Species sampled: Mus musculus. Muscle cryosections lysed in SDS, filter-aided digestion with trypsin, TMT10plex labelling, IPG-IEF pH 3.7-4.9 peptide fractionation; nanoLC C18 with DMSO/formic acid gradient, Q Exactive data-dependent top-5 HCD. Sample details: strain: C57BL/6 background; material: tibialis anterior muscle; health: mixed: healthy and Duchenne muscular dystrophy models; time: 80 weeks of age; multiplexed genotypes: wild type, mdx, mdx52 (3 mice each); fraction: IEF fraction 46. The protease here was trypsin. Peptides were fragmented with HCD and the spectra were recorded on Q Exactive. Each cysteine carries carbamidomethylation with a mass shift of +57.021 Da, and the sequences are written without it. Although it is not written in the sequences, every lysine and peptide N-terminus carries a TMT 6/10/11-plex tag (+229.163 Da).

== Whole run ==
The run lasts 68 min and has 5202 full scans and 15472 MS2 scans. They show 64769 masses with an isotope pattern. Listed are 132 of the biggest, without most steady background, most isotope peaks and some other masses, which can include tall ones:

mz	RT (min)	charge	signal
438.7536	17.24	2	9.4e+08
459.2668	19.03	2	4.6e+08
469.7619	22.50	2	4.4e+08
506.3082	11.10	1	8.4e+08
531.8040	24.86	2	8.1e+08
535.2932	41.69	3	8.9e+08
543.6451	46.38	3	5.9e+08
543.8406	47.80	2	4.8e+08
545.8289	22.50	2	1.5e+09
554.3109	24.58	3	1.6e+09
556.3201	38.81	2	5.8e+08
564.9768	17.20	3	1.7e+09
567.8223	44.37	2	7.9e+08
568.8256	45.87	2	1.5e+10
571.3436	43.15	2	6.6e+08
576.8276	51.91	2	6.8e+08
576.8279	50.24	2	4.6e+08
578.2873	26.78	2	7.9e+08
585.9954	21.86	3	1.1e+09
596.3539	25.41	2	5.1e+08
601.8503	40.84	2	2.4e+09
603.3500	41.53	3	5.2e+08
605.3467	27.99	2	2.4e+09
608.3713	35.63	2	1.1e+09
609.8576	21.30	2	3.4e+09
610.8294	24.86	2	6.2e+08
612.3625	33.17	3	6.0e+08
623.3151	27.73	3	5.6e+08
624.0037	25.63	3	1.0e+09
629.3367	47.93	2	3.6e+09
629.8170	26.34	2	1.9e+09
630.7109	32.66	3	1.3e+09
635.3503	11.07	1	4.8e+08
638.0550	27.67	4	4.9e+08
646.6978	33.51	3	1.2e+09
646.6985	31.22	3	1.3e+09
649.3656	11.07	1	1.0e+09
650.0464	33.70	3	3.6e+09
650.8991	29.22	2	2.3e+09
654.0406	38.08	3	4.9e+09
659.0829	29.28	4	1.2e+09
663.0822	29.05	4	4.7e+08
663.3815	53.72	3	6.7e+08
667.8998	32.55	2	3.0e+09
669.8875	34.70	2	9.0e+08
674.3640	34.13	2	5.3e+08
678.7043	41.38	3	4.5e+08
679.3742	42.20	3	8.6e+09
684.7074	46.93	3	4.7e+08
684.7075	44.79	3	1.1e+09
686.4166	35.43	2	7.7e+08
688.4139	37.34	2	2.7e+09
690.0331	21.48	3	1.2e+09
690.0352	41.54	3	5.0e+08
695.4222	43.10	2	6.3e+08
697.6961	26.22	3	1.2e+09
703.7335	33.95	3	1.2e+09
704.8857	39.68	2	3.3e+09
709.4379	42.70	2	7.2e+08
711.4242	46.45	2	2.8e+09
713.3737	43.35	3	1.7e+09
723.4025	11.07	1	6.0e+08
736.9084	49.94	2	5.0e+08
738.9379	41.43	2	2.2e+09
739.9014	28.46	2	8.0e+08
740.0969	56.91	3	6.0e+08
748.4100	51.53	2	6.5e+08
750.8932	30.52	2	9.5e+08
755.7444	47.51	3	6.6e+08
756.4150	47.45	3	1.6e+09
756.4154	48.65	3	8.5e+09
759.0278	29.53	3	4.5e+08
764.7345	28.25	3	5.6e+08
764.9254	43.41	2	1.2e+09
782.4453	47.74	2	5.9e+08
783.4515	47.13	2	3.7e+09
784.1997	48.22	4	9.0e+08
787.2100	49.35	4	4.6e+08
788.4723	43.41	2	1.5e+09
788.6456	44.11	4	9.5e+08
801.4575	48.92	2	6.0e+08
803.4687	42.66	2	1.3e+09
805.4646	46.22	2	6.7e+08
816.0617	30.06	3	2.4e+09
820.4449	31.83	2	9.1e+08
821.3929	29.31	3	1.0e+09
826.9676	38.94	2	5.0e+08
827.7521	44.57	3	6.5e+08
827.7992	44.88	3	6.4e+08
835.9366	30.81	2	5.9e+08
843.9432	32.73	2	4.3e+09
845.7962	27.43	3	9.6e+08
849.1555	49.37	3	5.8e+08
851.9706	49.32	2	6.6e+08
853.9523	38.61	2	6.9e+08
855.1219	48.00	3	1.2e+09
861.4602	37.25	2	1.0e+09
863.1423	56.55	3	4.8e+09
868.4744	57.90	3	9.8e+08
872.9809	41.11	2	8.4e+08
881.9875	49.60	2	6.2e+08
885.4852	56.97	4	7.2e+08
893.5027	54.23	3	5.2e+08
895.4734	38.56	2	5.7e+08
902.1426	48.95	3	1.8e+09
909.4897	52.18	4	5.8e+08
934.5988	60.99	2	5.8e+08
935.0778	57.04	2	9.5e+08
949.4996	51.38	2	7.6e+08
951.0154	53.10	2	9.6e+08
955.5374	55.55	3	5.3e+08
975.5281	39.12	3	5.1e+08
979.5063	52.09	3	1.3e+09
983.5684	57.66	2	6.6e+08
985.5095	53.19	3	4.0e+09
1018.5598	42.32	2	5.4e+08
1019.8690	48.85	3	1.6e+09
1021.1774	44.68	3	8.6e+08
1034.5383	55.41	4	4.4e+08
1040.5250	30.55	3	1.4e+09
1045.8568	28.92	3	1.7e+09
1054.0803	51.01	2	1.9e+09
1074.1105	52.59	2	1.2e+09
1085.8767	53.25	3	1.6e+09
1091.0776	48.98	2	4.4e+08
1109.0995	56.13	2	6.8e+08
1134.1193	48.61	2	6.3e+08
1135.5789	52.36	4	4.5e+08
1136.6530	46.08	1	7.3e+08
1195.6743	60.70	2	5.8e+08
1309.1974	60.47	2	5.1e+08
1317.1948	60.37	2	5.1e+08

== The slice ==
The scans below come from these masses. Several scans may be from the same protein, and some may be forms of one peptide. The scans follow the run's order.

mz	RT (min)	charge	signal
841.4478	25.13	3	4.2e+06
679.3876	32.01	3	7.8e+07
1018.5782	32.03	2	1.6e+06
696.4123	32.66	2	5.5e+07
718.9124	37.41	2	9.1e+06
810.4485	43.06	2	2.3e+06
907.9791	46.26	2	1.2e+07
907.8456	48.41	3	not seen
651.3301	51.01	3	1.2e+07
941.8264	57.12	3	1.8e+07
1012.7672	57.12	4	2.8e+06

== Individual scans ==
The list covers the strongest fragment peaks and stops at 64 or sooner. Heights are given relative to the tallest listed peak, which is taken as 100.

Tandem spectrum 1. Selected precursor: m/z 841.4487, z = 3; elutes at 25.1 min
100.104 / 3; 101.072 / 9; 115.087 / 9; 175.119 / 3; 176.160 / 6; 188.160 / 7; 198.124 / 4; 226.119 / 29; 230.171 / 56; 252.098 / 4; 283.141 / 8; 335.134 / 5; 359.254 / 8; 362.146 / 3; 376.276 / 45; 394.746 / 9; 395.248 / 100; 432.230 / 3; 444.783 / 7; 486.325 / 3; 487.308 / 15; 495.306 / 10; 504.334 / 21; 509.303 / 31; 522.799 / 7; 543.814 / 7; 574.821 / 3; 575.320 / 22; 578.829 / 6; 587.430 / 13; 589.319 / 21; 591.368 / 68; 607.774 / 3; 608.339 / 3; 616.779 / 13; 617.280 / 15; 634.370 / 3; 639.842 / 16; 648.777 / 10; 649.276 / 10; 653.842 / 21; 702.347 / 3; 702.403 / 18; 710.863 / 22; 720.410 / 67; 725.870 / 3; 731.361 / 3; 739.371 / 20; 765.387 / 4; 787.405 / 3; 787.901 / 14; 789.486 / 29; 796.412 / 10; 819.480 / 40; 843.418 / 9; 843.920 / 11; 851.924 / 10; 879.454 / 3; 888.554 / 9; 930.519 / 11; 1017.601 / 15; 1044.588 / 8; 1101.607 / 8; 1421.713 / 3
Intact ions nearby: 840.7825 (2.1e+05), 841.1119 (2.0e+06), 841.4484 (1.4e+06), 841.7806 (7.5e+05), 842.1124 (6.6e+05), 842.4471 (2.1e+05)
Candidate sequences:
#1 KSDVECENGPQVESQK at M+1, probability 99%
Protein: Sickle tail protein (Skt, A2AQ25)
Ion assignments: b3++ = 395.25, y3 = 591.37, y4 = 720.41, cleaved tag = 230.17, y1 = 376.28, y5 = 819.48, b5++ = 509.30, b3 = 789.49, internal PQ = 226.12, b8++ = 710.86, b7++ = 653.84, b6++ = 589.32, y2 = 504.33, b9++ = 739.37, y4-H2O = 702.40, b5 = 1017.60, y2-NH3 = 487.31, b10++ = 787.90, b1 = 587.43, b11-NH3++ M+1 = 843.92, y6-NH3 = 930.52, b11++ = 851.92, b11-NH3++ = 843.42, Imm-Q = 101.07, b4 = 888.55, y1-NH3 = 359.25, y7 = 1044.59, y8 = 1101.61, internal GPQ = 283.14, b4++ = 444.78, y7++ = 522.80, internal PQ-CO = 198.12, y2-H2O = 486.33, y9++ = 608.34, b8-NH3++ = 702.35

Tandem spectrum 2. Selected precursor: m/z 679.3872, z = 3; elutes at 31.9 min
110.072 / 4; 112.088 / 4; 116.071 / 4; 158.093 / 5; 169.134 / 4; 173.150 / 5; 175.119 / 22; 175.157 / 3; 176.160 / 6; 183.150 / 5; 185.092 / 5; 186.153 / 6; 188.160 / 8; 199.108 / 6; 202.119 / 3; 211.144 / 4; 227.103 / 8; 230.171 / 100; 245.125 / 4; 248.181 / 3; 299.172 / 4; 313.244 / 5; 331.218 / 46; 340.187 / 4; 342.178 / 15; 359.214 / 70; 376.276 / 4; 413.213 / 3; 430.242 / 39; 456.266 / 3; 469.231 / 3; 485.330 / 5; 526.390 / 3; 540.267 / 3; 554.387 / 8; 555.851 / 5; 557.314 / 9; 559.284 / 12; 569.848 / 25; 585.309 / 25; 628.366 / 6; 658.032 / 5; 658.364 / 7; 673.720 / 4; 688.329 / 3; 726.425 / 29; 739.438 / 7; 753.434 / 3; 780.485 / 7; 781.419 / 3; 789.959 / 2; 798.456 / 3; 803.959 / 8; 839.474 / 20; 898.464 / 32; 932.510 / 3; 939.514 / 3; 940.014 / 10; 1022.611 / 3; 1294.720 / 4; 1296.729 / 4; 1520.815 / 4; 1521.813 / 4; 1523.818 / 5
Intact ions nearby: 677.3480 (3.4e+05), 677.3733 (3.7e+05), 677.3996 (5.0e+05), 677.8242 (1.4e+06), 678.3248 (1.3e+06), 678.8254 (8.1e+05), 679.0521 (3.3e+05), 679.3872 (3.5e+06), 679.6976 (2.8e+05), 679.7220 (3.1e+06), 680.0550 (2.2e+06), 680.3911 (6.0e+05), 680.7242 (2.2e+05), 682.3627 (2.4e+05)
Candidate sequences:
#1 EPEPVKPLEEAPSR, probability 99%
Protein: Protein phosphatase 1 regulatory subunit 3A (Ppp1r3a, Q99MR9)
Ion assignments: cleaved tag = 230.17, b1 = 359.21, a1 = 331.22, y4 = 430.24, y8 = 898.46, y11++ = 726.43, b6++ = 569.85, b3 = 585.31, y1 = 175.12, b11++ = 839.47, y3-NH3 = 342.18, y5 = 559.28, a3 = 557.31, internal PE = 227.10, b10++ = 803.96, internal PVK = 554.39, internal PEPVK = 780.49, b9++ = 739.44, internal PE-CO = 199.11, y9++ = 628.37, y1-NH3 = 158.09, internal PL-CO = 183.15, internal PS = 185.09, internal PLE = 340.19, Imm-R-NH3 = 112.09, internal PL = 211.14, y2-NH3 = 245.13, b2 = 456.27, y4-NH3 = 413.21, internal PLEEA = 540.27, y6 = 688.33, internal PLEE = 469.23

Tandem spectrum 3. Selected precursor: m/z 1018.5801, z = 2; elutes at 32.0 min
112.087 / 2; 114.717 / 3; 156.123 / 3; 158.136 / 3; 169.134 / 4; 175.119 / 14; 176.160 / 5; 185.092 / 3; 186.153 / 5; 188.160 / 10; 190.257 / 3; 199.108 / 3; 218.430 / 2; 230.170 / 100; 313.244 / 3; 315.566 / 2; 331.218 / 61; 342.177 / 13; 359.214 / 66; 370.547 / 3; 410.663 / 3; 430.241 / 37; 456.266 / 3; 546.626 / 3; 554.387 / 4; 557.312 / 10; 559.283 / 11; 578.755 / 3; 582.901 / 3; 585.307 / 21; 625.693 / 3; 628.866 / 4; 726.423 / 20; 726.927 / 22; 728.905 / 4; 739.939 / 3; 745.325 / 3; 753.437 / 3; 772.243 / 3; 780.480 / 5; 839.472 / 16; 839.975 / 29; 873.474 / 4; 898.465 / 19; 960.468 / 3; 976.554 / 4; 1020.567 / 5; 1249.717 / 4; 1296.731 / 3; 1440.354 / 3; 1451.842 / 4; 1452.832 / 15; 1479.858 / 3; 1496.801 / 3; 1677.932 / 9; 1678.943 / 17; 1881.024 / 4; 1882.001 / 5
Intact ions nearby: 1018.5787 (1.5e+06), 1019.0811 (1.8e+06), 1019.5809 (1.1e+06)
The same neutral mass as scan 2, in a different charge state and at about the same time. Recurring here: that scan's b2, b3, b11++, y1, y4, y5, y8 and y11++.
Candidate sequences:
#1 EPEPVKPLEEAPSR, probability 99%
Protein: Protein phosphatase 1 regulatory subunit 3A (Ppp1r3a, Q99MR9)
Ion assignments: cleaved tag = 230.17, b1 = 359.21, a1 = 331.22, y4 = 430.24, b11++ M+1 = 839.98, y11++ M+1 = 726.93, b3 = 585.31, y11++ = 726.42, y8 = 898.47, b11 M+1 = 1678.94, b11++ = 839.47, y1 = 175.12, y3-NH3 = 342.18, y5 = 559.28, a3 = 557.31, b11 = 1677.93, internal PEPVK = 780.48, internal PVK = 554.39, y11 = 1451.84, b2 = 456.27, internal PS = 185.09, Imm-R-NH3 = 112.09

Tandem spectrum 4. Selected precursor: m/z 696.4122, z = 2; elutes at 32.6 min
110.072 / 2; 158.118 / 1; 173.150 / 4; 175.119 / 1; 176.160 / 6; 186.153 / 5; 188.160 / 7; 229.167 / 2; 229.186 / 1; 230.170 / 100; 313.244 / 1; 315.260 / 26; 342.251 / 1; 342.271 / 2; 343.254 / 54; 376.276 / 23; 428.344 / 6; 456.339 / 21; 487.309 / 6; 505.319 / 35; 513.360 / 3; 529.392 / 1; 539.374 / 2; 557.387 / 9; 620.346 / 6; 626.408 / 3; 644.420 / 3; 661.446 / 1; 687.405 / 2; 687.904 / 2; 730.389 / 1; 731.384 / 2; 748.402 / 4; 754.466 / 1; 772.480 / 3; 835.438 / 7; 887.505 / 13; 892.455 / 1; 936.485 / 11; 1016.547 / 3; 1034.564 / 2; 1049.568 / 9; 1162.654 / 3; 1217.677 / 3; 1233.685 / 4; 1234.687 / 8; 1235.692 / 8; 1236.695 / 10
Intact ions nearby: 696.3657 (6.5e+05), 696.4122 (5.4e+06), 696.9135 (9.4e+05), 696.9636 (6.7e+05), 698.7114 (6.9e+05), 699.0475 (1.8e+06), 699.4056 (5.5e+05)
Candidate sequences:
#1 LITSQDEK, probability 99%
Protein: Protein phosphatase 1 regulatory subunit 3A (Ppp1r3a, Q99MR9)
Ion assignments: cleaved tag = 230.17, b1 = 343.25, y2 = 505.32, a1 = 315.26, y1 = 376.28, b2 = 456.34, b6 = 887.51, y6 = 936.49, b3 = 557.39, y7 = 1049.57, y5 = 835.44, a2 = 428.34, y3 = 620.35, y2-H2O = 487.31, y4 = 748.40, b4 = 644.42, b7 = 1016.55, b4-H2O = 626.41, b5 = 772.48, precursor-NH3++ = 687.90, b3-H2O = 539.37, precursor-H2O++ = 687.41, y4-NH3 = 731.38, a3 = 529.39, b5-H2O = 754.47, y4-H2O = 730.39

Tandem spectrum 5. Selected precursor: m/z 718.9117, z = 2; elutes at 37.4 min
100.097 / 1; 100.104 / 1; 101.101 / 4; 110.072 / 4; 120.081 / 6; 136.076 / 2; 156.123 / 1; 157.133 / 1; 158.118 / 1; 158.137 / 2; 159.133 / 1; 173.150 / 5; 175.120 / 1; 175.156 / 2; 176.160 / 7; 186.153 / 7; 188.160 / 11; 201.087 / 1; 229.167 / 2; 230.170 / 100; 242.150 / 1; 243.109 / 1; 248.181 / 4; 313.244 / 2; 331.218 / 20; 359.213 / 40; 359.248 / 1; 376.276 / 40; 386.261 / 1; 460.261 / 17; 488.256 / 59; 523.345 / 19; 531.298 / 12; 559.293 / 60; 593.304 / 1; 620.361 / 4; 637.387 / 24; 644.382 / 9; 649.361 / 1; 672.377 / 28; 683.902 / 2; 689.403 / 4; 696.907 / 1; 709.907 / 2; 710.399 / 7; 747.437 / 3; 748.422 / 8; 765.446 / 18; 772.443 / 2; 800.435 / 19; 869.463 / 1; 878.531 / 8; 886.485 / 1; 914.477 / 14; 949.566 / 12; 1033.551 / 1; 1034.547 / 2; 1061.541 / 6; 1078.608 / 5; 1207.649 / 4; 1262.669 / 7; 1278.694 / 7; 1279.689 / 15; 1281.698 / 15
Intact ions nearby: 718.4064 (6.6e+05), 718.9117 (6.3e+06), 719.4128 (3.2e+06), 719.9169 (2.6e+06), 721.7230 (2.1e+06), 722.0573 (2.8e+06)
Candidate sequences:
#1 EEAIQNFK, probability 99%
Protein: Transcription elongation regulator 1 (Tcerg1, Q8CGF7)
Ion assignments: cleaved tag = 230.17, b3 = 559.29, b2 = 488.26, y1 = 376.28, b1 = 359.21, b4 = 672.38, y3 = 637.39, a1 = 331.22, b5 = 800.44, y2 = 523.35, y4 = 765.45, a2 = 460.26, b6 = 914.48, a3 = 531.30, y6 = 949.57, a4 = 644.38, y5 = 878.53, y4-NH3 = 748.42, precursor-NH3++ = 710.40, Imm-F = 120.08, b7 = 1061.54, y7 = 1078.61, y3-NH3 = 620.36, y4-H2O = 747.44, precursor-H2O++ = 709.91, a5 = 772.44, internal IQ = 242.15, internal EA = 201.09, a6 = 886.49, y1-NH3 = 359.25, a7 = 1033.55, internal QN = 243.11

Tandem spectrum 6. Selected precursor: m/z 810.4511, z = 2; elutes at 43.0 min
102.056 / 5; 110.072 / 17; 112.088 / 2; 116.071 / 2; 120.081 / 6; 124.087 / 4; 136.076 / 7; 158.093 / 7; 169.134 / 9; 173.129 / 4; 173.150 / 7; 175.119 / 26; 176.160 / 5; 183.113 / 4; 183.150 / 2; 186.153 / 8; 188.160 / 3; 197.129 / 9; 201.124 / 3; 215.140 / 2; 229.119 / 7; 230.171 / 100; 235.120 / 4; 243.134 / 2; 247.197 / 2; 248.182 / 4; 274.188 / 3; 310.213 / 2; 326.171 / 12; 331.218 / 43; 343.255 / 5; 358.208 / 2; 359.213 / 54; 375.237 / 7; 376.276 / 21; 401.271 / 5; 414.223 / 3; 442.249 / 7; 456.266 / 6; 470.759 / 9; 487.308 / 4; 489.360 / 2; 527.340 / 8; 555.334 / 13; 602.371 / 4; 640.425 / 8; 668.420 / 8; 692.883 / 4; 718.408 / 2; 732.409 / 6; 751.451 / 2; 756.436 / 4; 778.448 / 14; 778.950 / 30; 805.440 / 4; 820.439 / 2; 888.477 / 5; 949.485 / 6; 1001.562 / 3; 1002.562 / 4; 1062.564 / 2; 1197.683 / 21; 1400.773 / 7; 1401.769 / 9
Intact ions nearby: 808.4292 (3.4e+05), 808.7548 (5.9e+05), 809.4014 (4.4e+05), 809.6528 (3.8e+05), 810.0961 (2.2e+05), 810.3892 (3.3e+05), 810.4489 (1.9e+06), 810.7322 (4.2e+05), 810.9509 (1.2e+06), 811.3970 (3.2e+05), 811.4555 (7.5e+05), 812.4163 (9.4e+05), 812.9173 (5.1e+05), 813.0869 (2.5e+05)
Candidate sequences:
#1 EPVIM[Oxidation]STLETVR, probability 99%
Protein: Dystrophin (Dmd, P11531)
Ion assignments: cleaved tag = 230.17, b1 = 359.21, a1 = 331.22, y1 = 175.12, y11-CH4SO = 1197.68, precursor-CH4SO++ = 778.45, b3 = 555.33, a3 = 527.34, b4 = 668.42, a4 = 640.43, y3 = 375.24, y1-NH3 = 158.09, b2 = 456.27, Imm-E = 102.06, y8-CH4SO = 888.48, y7 = 805.44, y9-CH4SO M+1 = 1002.56, y2 = 274.19, y9-CH4SO = 1001.56, Imm-R-NH3 = 112.09, internal PVI = 310.21, y3-NH3 = 358.21, b5-CH4SO = 751.45, y6 = 718.41

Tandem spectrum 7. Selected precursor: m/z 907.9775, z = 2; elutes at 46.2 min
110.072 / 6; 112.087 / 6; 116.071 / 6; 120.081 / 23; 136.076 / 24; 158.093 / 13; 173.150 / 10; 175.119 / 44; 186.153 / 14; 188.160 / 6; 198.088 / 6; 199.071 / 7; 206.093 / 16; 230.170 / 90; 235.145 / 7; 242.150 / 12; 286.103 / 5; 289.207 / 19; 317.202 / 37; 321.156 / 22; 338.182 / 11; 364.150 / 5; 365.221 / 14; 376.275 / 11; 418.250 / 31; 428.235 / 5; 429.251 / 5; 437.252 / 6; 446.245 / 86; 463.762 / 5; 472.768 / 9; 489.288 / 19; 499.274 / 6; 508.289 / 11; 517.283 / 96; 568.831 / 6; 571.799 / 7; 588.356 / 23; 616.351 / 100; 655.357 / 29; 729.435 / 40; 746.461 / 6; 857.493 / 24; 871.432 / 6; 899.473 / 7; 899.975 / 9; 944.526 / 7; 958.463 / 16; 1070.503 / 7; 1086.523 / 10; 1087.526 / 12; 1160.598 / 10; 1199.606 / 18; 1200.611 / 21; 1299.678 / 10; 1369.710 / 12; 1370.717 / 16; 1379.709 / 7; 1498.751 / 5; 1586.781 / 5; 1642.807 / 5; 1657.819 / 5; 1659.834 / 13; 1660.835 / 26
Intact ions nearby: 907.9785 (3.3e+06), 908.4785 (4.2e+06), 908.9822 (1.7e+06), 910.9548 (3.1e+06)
Candidate sequences:
#1 SEAVLQSSEFAVYR, probability 99%
Protein: Dystrophin (Dmd, P11531)
Ion assignments: b4 = 616.35, b3 = 517.28, cleaved tag = 230.17, b2 = 446.25, y1 = 175.12, b5 = 729.44, b1 = 317.20, a2 = 418.25, y5 = 655.36, b6 = 857.49, Imm-Y = 136.08, Imm-F = 120.08, a4 = 588.36, y2-NH3 = 321.16, y10 M+1 = 1200.61, a1 = 289.21, a3 = 489.29, y10 = 1199.61, y8 = 958.46, y12 M+1 = 1370.72, y1-NH3 = 158.09, internal LQ = 242.15, y12 = 1369.71, y9 M+1 = 1087.53, y2 = 338.18, y4 = 508.29, y9 = 1086.52, b9 = 1160.60, precursor-NH3++ M+1 = 899.98, b7 = 944.53, precursor-NH3++ = 899.47, Imm-R-NH3 = 112.09, y7 = 871.43, y3 = 437.25, b3-H2O = 499.27, internal SEF = 364.15, y13 = 1498.75, b2-H2O = 428.24

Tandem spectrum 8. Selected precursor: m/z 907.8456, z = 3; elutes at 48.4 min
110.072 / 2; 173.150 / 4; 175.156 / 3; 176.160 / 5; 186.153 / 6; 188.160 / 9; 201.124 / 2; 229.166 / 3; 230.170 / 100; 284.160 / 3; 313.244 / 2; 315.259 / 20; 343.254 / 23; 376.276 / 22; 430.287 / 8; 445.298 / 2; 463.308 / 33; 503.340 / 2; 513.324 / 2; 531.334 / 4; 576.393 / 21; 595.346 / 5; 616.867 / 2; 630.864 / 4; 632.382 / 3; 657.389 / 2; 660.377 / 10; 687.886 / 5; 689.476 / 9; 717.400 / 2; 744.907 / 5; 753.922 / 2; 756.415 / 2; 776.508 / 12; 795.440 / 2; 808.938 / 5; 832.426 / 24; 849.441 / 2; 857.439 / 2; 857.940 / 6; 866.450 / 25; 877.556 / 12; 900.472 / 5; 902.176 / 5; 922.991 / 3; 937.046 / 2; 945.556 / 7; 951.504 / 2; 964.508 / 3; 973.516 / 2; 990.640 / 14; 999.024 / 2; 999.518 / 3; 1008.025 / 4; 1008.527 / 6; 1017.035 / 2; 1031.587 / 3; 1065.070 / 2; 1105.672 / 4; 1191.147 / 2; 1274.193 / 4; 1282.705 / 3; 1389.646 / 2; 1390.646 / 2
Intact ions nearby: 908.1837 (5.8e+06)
Candidate sequences:
#1 ISTEGDKANNQDLTSLLSK, probability 99%
Protein: Protein phosphatase 1 regulatory subunit 3A (Ppp1r3a, Q99MR9)
Ion assignments: cleaved tag = 230.17, y2 = 463.31, b12++ = 866.45, b6 = 832.43, b1 = 343.25, y1 = 376.28, y3 = 576.39, a1 = 315.26, y7 = 990.64, y6 = 877.56, y5 = 776.51, b4 = 660.38, y4 = 689.48, b2 = 430.29, y13++ = 945.56, b15-NH3++ = 1008.53, b12-NH3++ = 857.94, b11++ = 808.94, b9++ = 687.89, b7++ = 595.35, precursor-NH3+++ = 902.18, b10++ = 744.91, b8++ = 630.86, b3 = 531.33, b15-H2O++ = 1008.03, y8 = 1105.67, b13++ = 922.99, b14-H2O++ = 964.51, a4 = 632.38, y15++ = 1031.59, internal SL = 201.12, b12-H2O++ = 857.44, b14++ = 973.52, b16-NH3++ = 1065.07, internal KANN = 657.39, y13-NH3++ = 937.05, a3 = 503.34, b15++ = 1017.04, b3-H2O = 513.32, y2-H2O = 445.30, b5 = 717.40

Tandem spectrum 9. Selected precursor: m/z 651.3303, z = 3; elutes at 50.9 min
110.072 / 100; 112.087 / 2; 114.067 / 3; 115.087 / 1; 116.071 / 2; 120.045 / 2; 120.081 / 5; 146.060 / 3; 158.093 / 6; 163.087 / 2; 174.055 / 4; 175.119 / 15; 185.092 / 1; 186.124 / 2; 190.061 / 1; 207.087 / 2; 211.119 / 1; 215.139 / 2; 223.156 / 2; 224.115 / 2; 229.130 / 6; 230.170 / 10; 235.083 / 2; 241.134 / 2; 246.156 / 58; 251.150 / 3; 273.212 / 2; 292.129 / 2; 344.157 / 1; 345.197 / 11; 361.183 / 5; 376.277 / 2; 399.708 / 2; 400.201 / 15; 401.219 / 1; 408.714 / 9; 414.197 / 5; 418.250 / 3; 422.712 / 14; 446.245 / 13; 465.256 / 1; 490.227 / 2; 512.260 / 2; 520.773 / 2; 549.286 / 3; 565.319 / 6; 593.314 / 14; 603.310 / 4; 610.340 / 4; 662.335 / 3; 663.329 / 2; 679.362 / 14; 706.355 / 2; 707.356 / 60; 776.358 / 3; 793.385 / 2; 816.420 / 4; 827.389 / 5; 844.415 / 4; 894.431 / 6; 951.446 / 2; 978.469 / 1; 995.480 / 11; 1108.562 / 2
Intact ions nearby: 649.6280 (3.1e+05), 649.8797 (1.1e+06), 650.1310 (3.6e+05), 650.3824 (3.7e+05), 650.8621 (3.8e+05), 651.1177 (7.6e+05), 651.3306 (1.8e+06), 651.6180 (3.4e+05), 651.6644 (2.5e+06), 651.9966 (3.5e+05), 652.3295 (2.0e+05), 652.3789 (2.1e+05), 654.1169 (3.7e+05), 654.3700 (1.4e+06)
Candidate sequences:
#1 DTFNHLTTW[Trp->Kynurenin]LEDAR, probability 90%
Protein: Ras-related protein Rab-2A (Rab2a, P53994)
Ion assignments: Imm-H = 110.07, b4 = 707.36, y2 = 246.16, y1 = 175.12, b3 = 593.31, a4 = 679.36, b5++ = 422.71, b2 = 446.25, y8 = 995.48, b1 = 345.20, cleaved tag = 230.17, y1-NH3 = 158.09, a3 = 565.32, y7 = 894.43, y2-NH3 = 229.13, b5-NH3++ = 414.20, Imm-F = 120.08, b5-NH3 = 827.39, y3 = 361.18, b5 = 844.42, y5 = 603.31, a5 = 816.42, internal HL = 251.15, a2 = 418.25, y6-NH3 = 776.36, Imm-R-NH3 = 112.09, internal TW[Trp->Kynurenin] = 292.13, y9 = 1108.56, y6 = 793.39, internal HL-CO = 223.16, y4 = 490.23, internal FNHL = 512.26, b7-H2O++ = 520.77, internal LT = 215.14, y3-NH3 = 344.16

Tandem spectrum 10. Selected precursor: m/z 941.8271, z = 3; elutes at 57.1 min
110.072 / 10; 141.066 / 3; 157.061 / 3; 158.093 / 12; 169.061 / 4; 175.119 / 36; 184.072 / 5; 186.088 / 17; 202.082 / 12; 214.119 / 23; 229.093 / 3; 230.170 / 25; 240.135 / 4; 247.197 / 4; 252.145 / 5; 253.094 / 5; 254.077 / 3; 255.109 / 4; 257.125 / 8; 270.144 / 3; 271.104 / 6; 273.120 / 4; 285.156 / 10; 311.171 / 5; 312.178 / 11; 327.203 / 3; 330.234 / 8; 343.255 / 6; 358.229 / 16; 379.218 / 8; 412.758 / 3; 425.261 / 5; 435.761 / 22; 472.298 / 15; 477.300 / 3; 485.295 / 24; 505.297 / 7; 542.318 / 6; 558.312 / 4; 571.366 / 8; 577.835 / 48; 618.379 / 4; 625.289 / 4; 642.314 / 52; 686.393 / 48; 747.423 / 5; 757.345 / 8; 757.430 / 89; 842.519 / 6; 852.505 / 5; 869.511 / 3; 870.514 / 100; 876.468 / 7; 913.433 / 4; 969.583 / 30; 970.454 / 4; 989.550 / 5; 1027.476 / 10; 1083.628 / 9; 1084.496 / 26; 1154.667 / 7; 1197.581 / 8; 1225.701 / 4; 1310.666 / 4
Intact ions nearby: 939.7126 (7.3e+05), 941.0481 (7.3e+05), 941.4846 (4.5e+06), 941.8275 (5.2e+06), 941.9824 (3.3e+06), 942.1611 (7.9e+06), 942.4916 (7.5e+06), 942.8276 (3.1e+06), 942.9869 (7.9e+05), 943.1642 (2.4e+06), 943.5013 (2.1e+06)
Candidate sequences:
#1 LEVDAIVNAANSSLLGGGGVDGCIHR, probability 99%
Protein: ADP-ribose glycohydrolase MACROD1 (Macrod1, Q922B1)
Ion assignments: b6 = 870.51, b5 = 757.43, y5 = 642.31, b4 = 686.39, y1 = 175.12, b7 = 969.58, y11 = 1084.50, cleaved tag = 230.17, internal VN = 214.12, internal NA = 186.09, b2 = 472.30, internal NS = 202.08, y1-NH3 = 158.09, y2 = 312.18, internal VNA = 285.16, y10 = 1027.48, Imm-H = 110.07, b8 = 1083.63, internal NAA = 257.13, b3 = 571.37, y6 = 757.35, y12 = 1197.58, b9 = 1154.67, b1 = 343.26, a6 = 842.52, y3 = 425.26, internal NS-H2O = 184.07, b6-H2O = 852.51, internal ANS = 273.12, y8 = 913.43, b10 = 1225.70, y9 = 970.45, y5-NH3 = 625.29, y13 = 1310.67, internal ANS-H2O = 255.11, internal IVN = 327.20, internal GGGG = 229.09
Likely also present: QFLEELLTTQCDR [z=2] - b2 = 505.30, b3 = 618.38, b4 = 747.42, b5 = 876.47, b6 = 989.55

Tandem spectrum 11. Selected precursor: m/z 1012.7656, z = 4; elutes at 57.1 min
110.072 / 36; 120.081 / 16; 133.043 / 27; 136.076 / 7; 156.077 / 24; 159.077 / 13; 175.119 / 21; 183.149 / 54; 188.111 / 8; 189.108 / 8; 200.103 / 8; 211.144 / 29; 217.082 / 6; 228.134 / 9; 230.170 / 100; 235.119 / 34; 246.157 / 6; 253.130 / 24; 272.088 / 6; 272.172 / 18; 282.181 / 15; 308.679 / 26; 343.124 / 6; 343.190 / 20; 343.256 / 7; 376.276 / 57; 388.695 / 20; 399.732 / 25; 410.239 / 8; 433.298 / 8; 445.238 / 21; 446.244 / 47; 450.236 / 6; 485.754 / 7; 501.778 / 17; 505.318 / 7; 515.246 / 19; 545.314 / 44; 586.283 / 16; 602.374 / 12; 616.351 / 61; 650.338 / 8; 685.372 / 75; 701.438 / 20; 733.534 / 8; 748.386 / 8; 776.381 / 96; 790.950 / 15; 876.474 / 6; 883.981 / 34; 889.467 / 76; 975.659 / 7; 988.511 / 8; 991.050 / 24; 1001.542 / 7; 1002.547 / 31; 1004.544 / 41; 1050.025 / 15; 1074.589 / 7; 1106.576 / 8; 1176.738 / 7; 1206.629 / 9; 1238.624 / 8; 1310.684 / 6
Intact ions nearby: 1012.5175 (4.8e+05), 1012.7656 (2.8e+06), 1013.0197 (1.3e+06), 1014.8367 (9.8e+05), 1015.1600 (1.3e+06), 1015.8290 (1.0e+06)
Candidate sequences:
#1 SEVACLLASSDPLAQISEDKPYAELWM[Oxidation]GTHPR at M+2, probability 50%
#2 SEVACLLASSDPLAQ[Deamidated]ISEDKPYAELWM[Oxidation]GTHPR at M+1, probability 30%
Protein: Mannose-6-phosphate isomerase (Mpi, Q924M7), if the peptide is right
Ion assignments under the best match: cleaved tag = 230.17, b5 = 776.38, b6 = 889.47, b4 = 616.35, b2 = 446.24, b3 = 545.31, Imm-H = 110.07, b7 = 1002.55, Imm-C(cam) = 133.04, y1 = 175.12, y2 = 272.17, internal PLA = 282.18, y6-CH4SO = 650.34, internal PLAQ = 410.24, a5 = 748.39, Imm-Y = 136.08

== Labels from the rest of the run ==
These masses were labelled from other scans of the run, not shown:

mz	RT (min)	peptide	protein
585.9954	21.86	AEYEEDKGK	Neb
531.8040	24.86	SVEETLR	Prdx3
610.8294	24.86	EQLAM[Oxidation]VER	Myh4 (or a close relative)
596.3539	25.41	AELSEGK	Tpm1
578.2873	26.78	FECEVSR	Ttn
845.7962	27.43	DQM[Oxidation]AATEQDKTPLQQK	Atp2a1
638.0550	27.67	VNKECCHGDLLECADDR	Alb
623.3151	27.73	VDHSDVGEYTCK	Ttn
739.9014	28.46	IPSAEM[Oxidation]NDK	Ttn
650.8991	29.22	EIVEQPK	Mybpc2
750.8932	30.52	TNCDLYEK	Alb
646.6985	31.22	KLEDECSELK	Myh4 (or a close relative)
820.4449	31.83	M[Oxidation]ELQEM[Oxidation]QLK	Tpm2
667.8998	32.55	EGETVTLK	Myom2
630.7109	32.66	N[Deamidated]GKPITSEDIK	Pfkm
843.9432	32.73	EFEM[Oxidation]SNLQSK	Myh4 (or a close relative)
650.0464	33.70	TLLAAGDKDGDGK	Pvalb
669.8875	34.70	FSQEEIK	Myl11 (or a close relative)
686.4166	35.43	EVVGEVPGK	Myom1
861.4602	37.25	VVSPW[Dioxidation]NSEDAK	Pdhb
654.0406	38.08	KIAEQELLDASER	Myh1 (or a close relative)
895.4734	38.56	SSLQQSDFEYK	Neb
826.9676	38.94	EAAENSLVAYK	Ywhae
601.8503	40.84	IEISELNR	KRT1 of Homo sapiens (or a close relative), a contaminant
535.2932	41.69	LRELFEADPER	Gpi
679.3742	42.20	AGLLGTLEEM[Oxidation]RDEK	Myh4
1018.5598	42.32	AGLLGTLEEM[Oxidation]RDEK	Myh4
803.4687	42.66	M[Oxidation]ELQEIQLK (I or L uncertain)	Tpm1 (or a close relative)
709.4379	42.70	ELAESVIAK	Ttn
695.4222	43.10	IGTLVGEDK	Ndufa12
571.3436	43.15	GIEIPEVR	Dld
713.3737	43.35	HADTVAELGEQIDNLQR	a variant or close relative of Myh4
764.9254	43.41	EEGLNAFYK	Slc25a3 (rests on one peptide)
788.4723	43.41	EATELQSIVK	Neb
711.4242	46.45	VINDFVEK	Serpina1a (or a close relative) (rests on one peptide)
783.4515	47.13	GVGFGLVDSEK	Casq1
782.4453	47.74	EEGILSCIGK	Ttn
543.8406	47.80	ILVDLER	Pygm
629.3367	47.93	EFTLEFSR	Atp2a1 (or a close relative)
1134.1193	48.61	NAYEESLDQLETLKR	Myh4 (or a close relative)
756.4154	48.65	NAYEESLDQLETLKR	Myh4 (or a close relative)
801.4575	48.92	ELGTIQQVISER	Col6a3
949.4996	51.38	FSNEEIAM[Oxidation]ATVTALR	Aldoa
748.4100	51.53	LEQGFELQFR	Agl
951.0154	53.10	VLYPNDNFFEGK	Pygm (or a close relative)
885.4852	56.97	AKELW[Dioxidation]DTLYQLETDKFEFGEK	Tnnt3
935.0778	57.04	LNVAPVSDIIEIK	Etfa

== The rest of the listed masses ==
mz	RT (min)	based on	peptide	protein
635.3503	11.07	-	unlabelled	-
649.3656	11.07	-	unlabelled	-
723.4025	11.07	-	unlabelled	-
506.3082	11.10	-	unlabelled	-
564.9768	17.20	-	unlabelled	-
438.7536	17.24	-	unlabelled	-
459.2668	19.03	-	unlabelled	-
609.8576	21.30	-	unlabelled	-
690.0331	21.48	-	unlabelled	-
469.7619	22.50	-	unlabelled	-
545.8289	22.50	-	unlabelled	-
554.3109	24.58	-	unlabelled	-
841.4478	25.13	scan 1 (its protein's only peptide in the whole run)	KSDVECENGPQVESQK at M+1	Skt (rests on one peptide)
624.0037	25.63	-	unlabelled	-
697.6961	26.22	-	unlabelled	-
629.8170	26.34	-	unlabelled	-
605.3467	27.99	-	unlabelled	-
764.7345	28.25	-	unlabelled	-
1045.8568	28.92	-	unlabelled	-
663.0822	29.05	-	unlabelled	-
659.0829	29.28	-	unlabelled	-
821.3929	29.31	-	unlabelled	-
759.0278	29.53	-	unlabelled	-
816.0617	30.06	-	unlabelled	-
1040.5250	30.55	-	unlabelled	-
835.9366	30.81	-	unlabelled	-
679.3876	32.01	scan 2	EPEPVKPLEEAPSR	Ppp1r3a
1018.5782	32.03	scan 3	EPEPVKPLEEAPSR	Ppp1r3a
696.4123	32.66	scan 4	LITSQDEK	Ppp1r3a
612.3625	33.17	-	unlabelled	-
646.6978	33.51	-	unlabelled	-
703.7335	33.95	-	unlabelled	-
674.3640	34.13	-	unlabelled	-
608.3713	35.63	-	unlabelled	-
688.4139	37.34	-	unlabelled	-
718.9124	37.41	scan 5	EEAIQNFK	Tcerg1
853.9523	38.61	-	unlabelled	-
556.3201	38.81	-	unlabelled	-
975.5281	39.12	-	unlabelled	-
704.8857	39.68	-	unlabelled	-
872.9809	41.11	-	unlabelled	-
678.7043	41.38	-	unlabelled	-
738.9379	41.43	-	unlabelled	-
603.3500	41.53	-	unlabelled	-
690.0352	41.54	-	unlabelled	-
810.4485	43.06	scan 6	EPVIM[Oxidation]STLETVR	Dmd
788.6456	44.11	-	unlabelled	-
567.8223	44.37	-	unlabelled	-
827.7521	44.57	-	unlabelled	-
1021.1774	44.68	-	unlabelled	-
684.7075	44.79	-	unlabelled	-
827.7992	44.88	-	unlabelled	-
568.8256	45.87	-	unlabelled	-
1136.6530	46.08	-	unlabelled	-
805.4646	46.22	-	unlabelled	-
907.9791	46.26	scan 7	SEAVLQSSEFAVYR	Dmd
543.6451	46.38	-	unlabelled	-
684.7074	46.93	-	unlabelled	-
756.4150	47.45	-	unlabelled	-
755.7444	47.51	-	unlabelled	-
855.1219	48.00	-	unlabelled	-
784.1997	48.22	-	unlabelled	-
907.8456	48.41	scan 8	ISTEGDKANNQDLTSLLSK	Ppp1r3a
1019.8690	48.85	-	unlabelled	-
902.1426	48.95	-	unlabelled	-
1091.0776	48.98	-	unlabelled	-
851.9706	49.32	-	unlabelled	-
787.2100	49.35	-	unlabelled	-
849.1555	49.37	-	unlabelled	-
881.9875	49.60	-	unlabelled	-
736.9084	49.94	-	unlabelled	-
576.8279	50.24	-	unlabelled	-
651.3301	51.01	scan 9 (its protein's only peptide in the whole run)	DTFNHLTTW[Trp->Kynurenin]LEDAR	Rab2a (rests on one peptide)
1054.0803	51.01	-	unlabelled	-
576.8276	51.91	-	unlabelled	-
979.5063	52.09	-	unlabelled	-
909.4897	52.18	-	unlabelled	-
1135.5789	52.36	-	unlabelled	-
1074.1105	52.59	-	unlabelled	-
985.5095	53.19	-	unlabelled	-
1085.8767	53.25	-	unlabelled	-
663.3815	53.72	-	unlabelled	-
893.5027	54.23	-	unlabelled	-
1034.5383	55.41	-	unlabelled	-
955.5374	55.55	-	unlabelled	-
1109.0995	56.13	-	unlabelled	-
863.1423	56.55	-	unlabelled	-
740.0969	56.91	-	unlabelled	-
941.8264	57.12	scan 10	LEVDAIVNAANSSLLGGGGVDGCIHR	Macrod1
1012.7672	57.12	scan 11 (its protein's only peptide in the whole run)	SEVACLLASSDPLAQISEDKPYAELWM[Oxidation]GTHPR at M+2 (uncertain)	Mpi, if the peptide is right (rests on one peptide)
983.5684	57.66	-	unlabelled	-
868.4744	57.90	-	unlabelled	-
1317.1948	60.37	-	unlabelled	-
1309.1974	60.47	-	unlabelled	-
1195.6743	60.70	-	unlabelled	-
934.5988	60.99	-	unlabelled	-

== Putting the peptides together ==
- Scans 2, 3, 4 and 8: 3 peptides of Protein phosphatase 1 regulatory subunit 3A (Ppp1r3a, Q99MR9). These scans cover residues 238-251, 329-336 and 535-553 of its 1089 residues.
- Scans 6 and 7: 2 peptides of Dystrophin (Dmd, P11531). These scans cover residues 740-753 and 2852-2863 of its 3678 residues.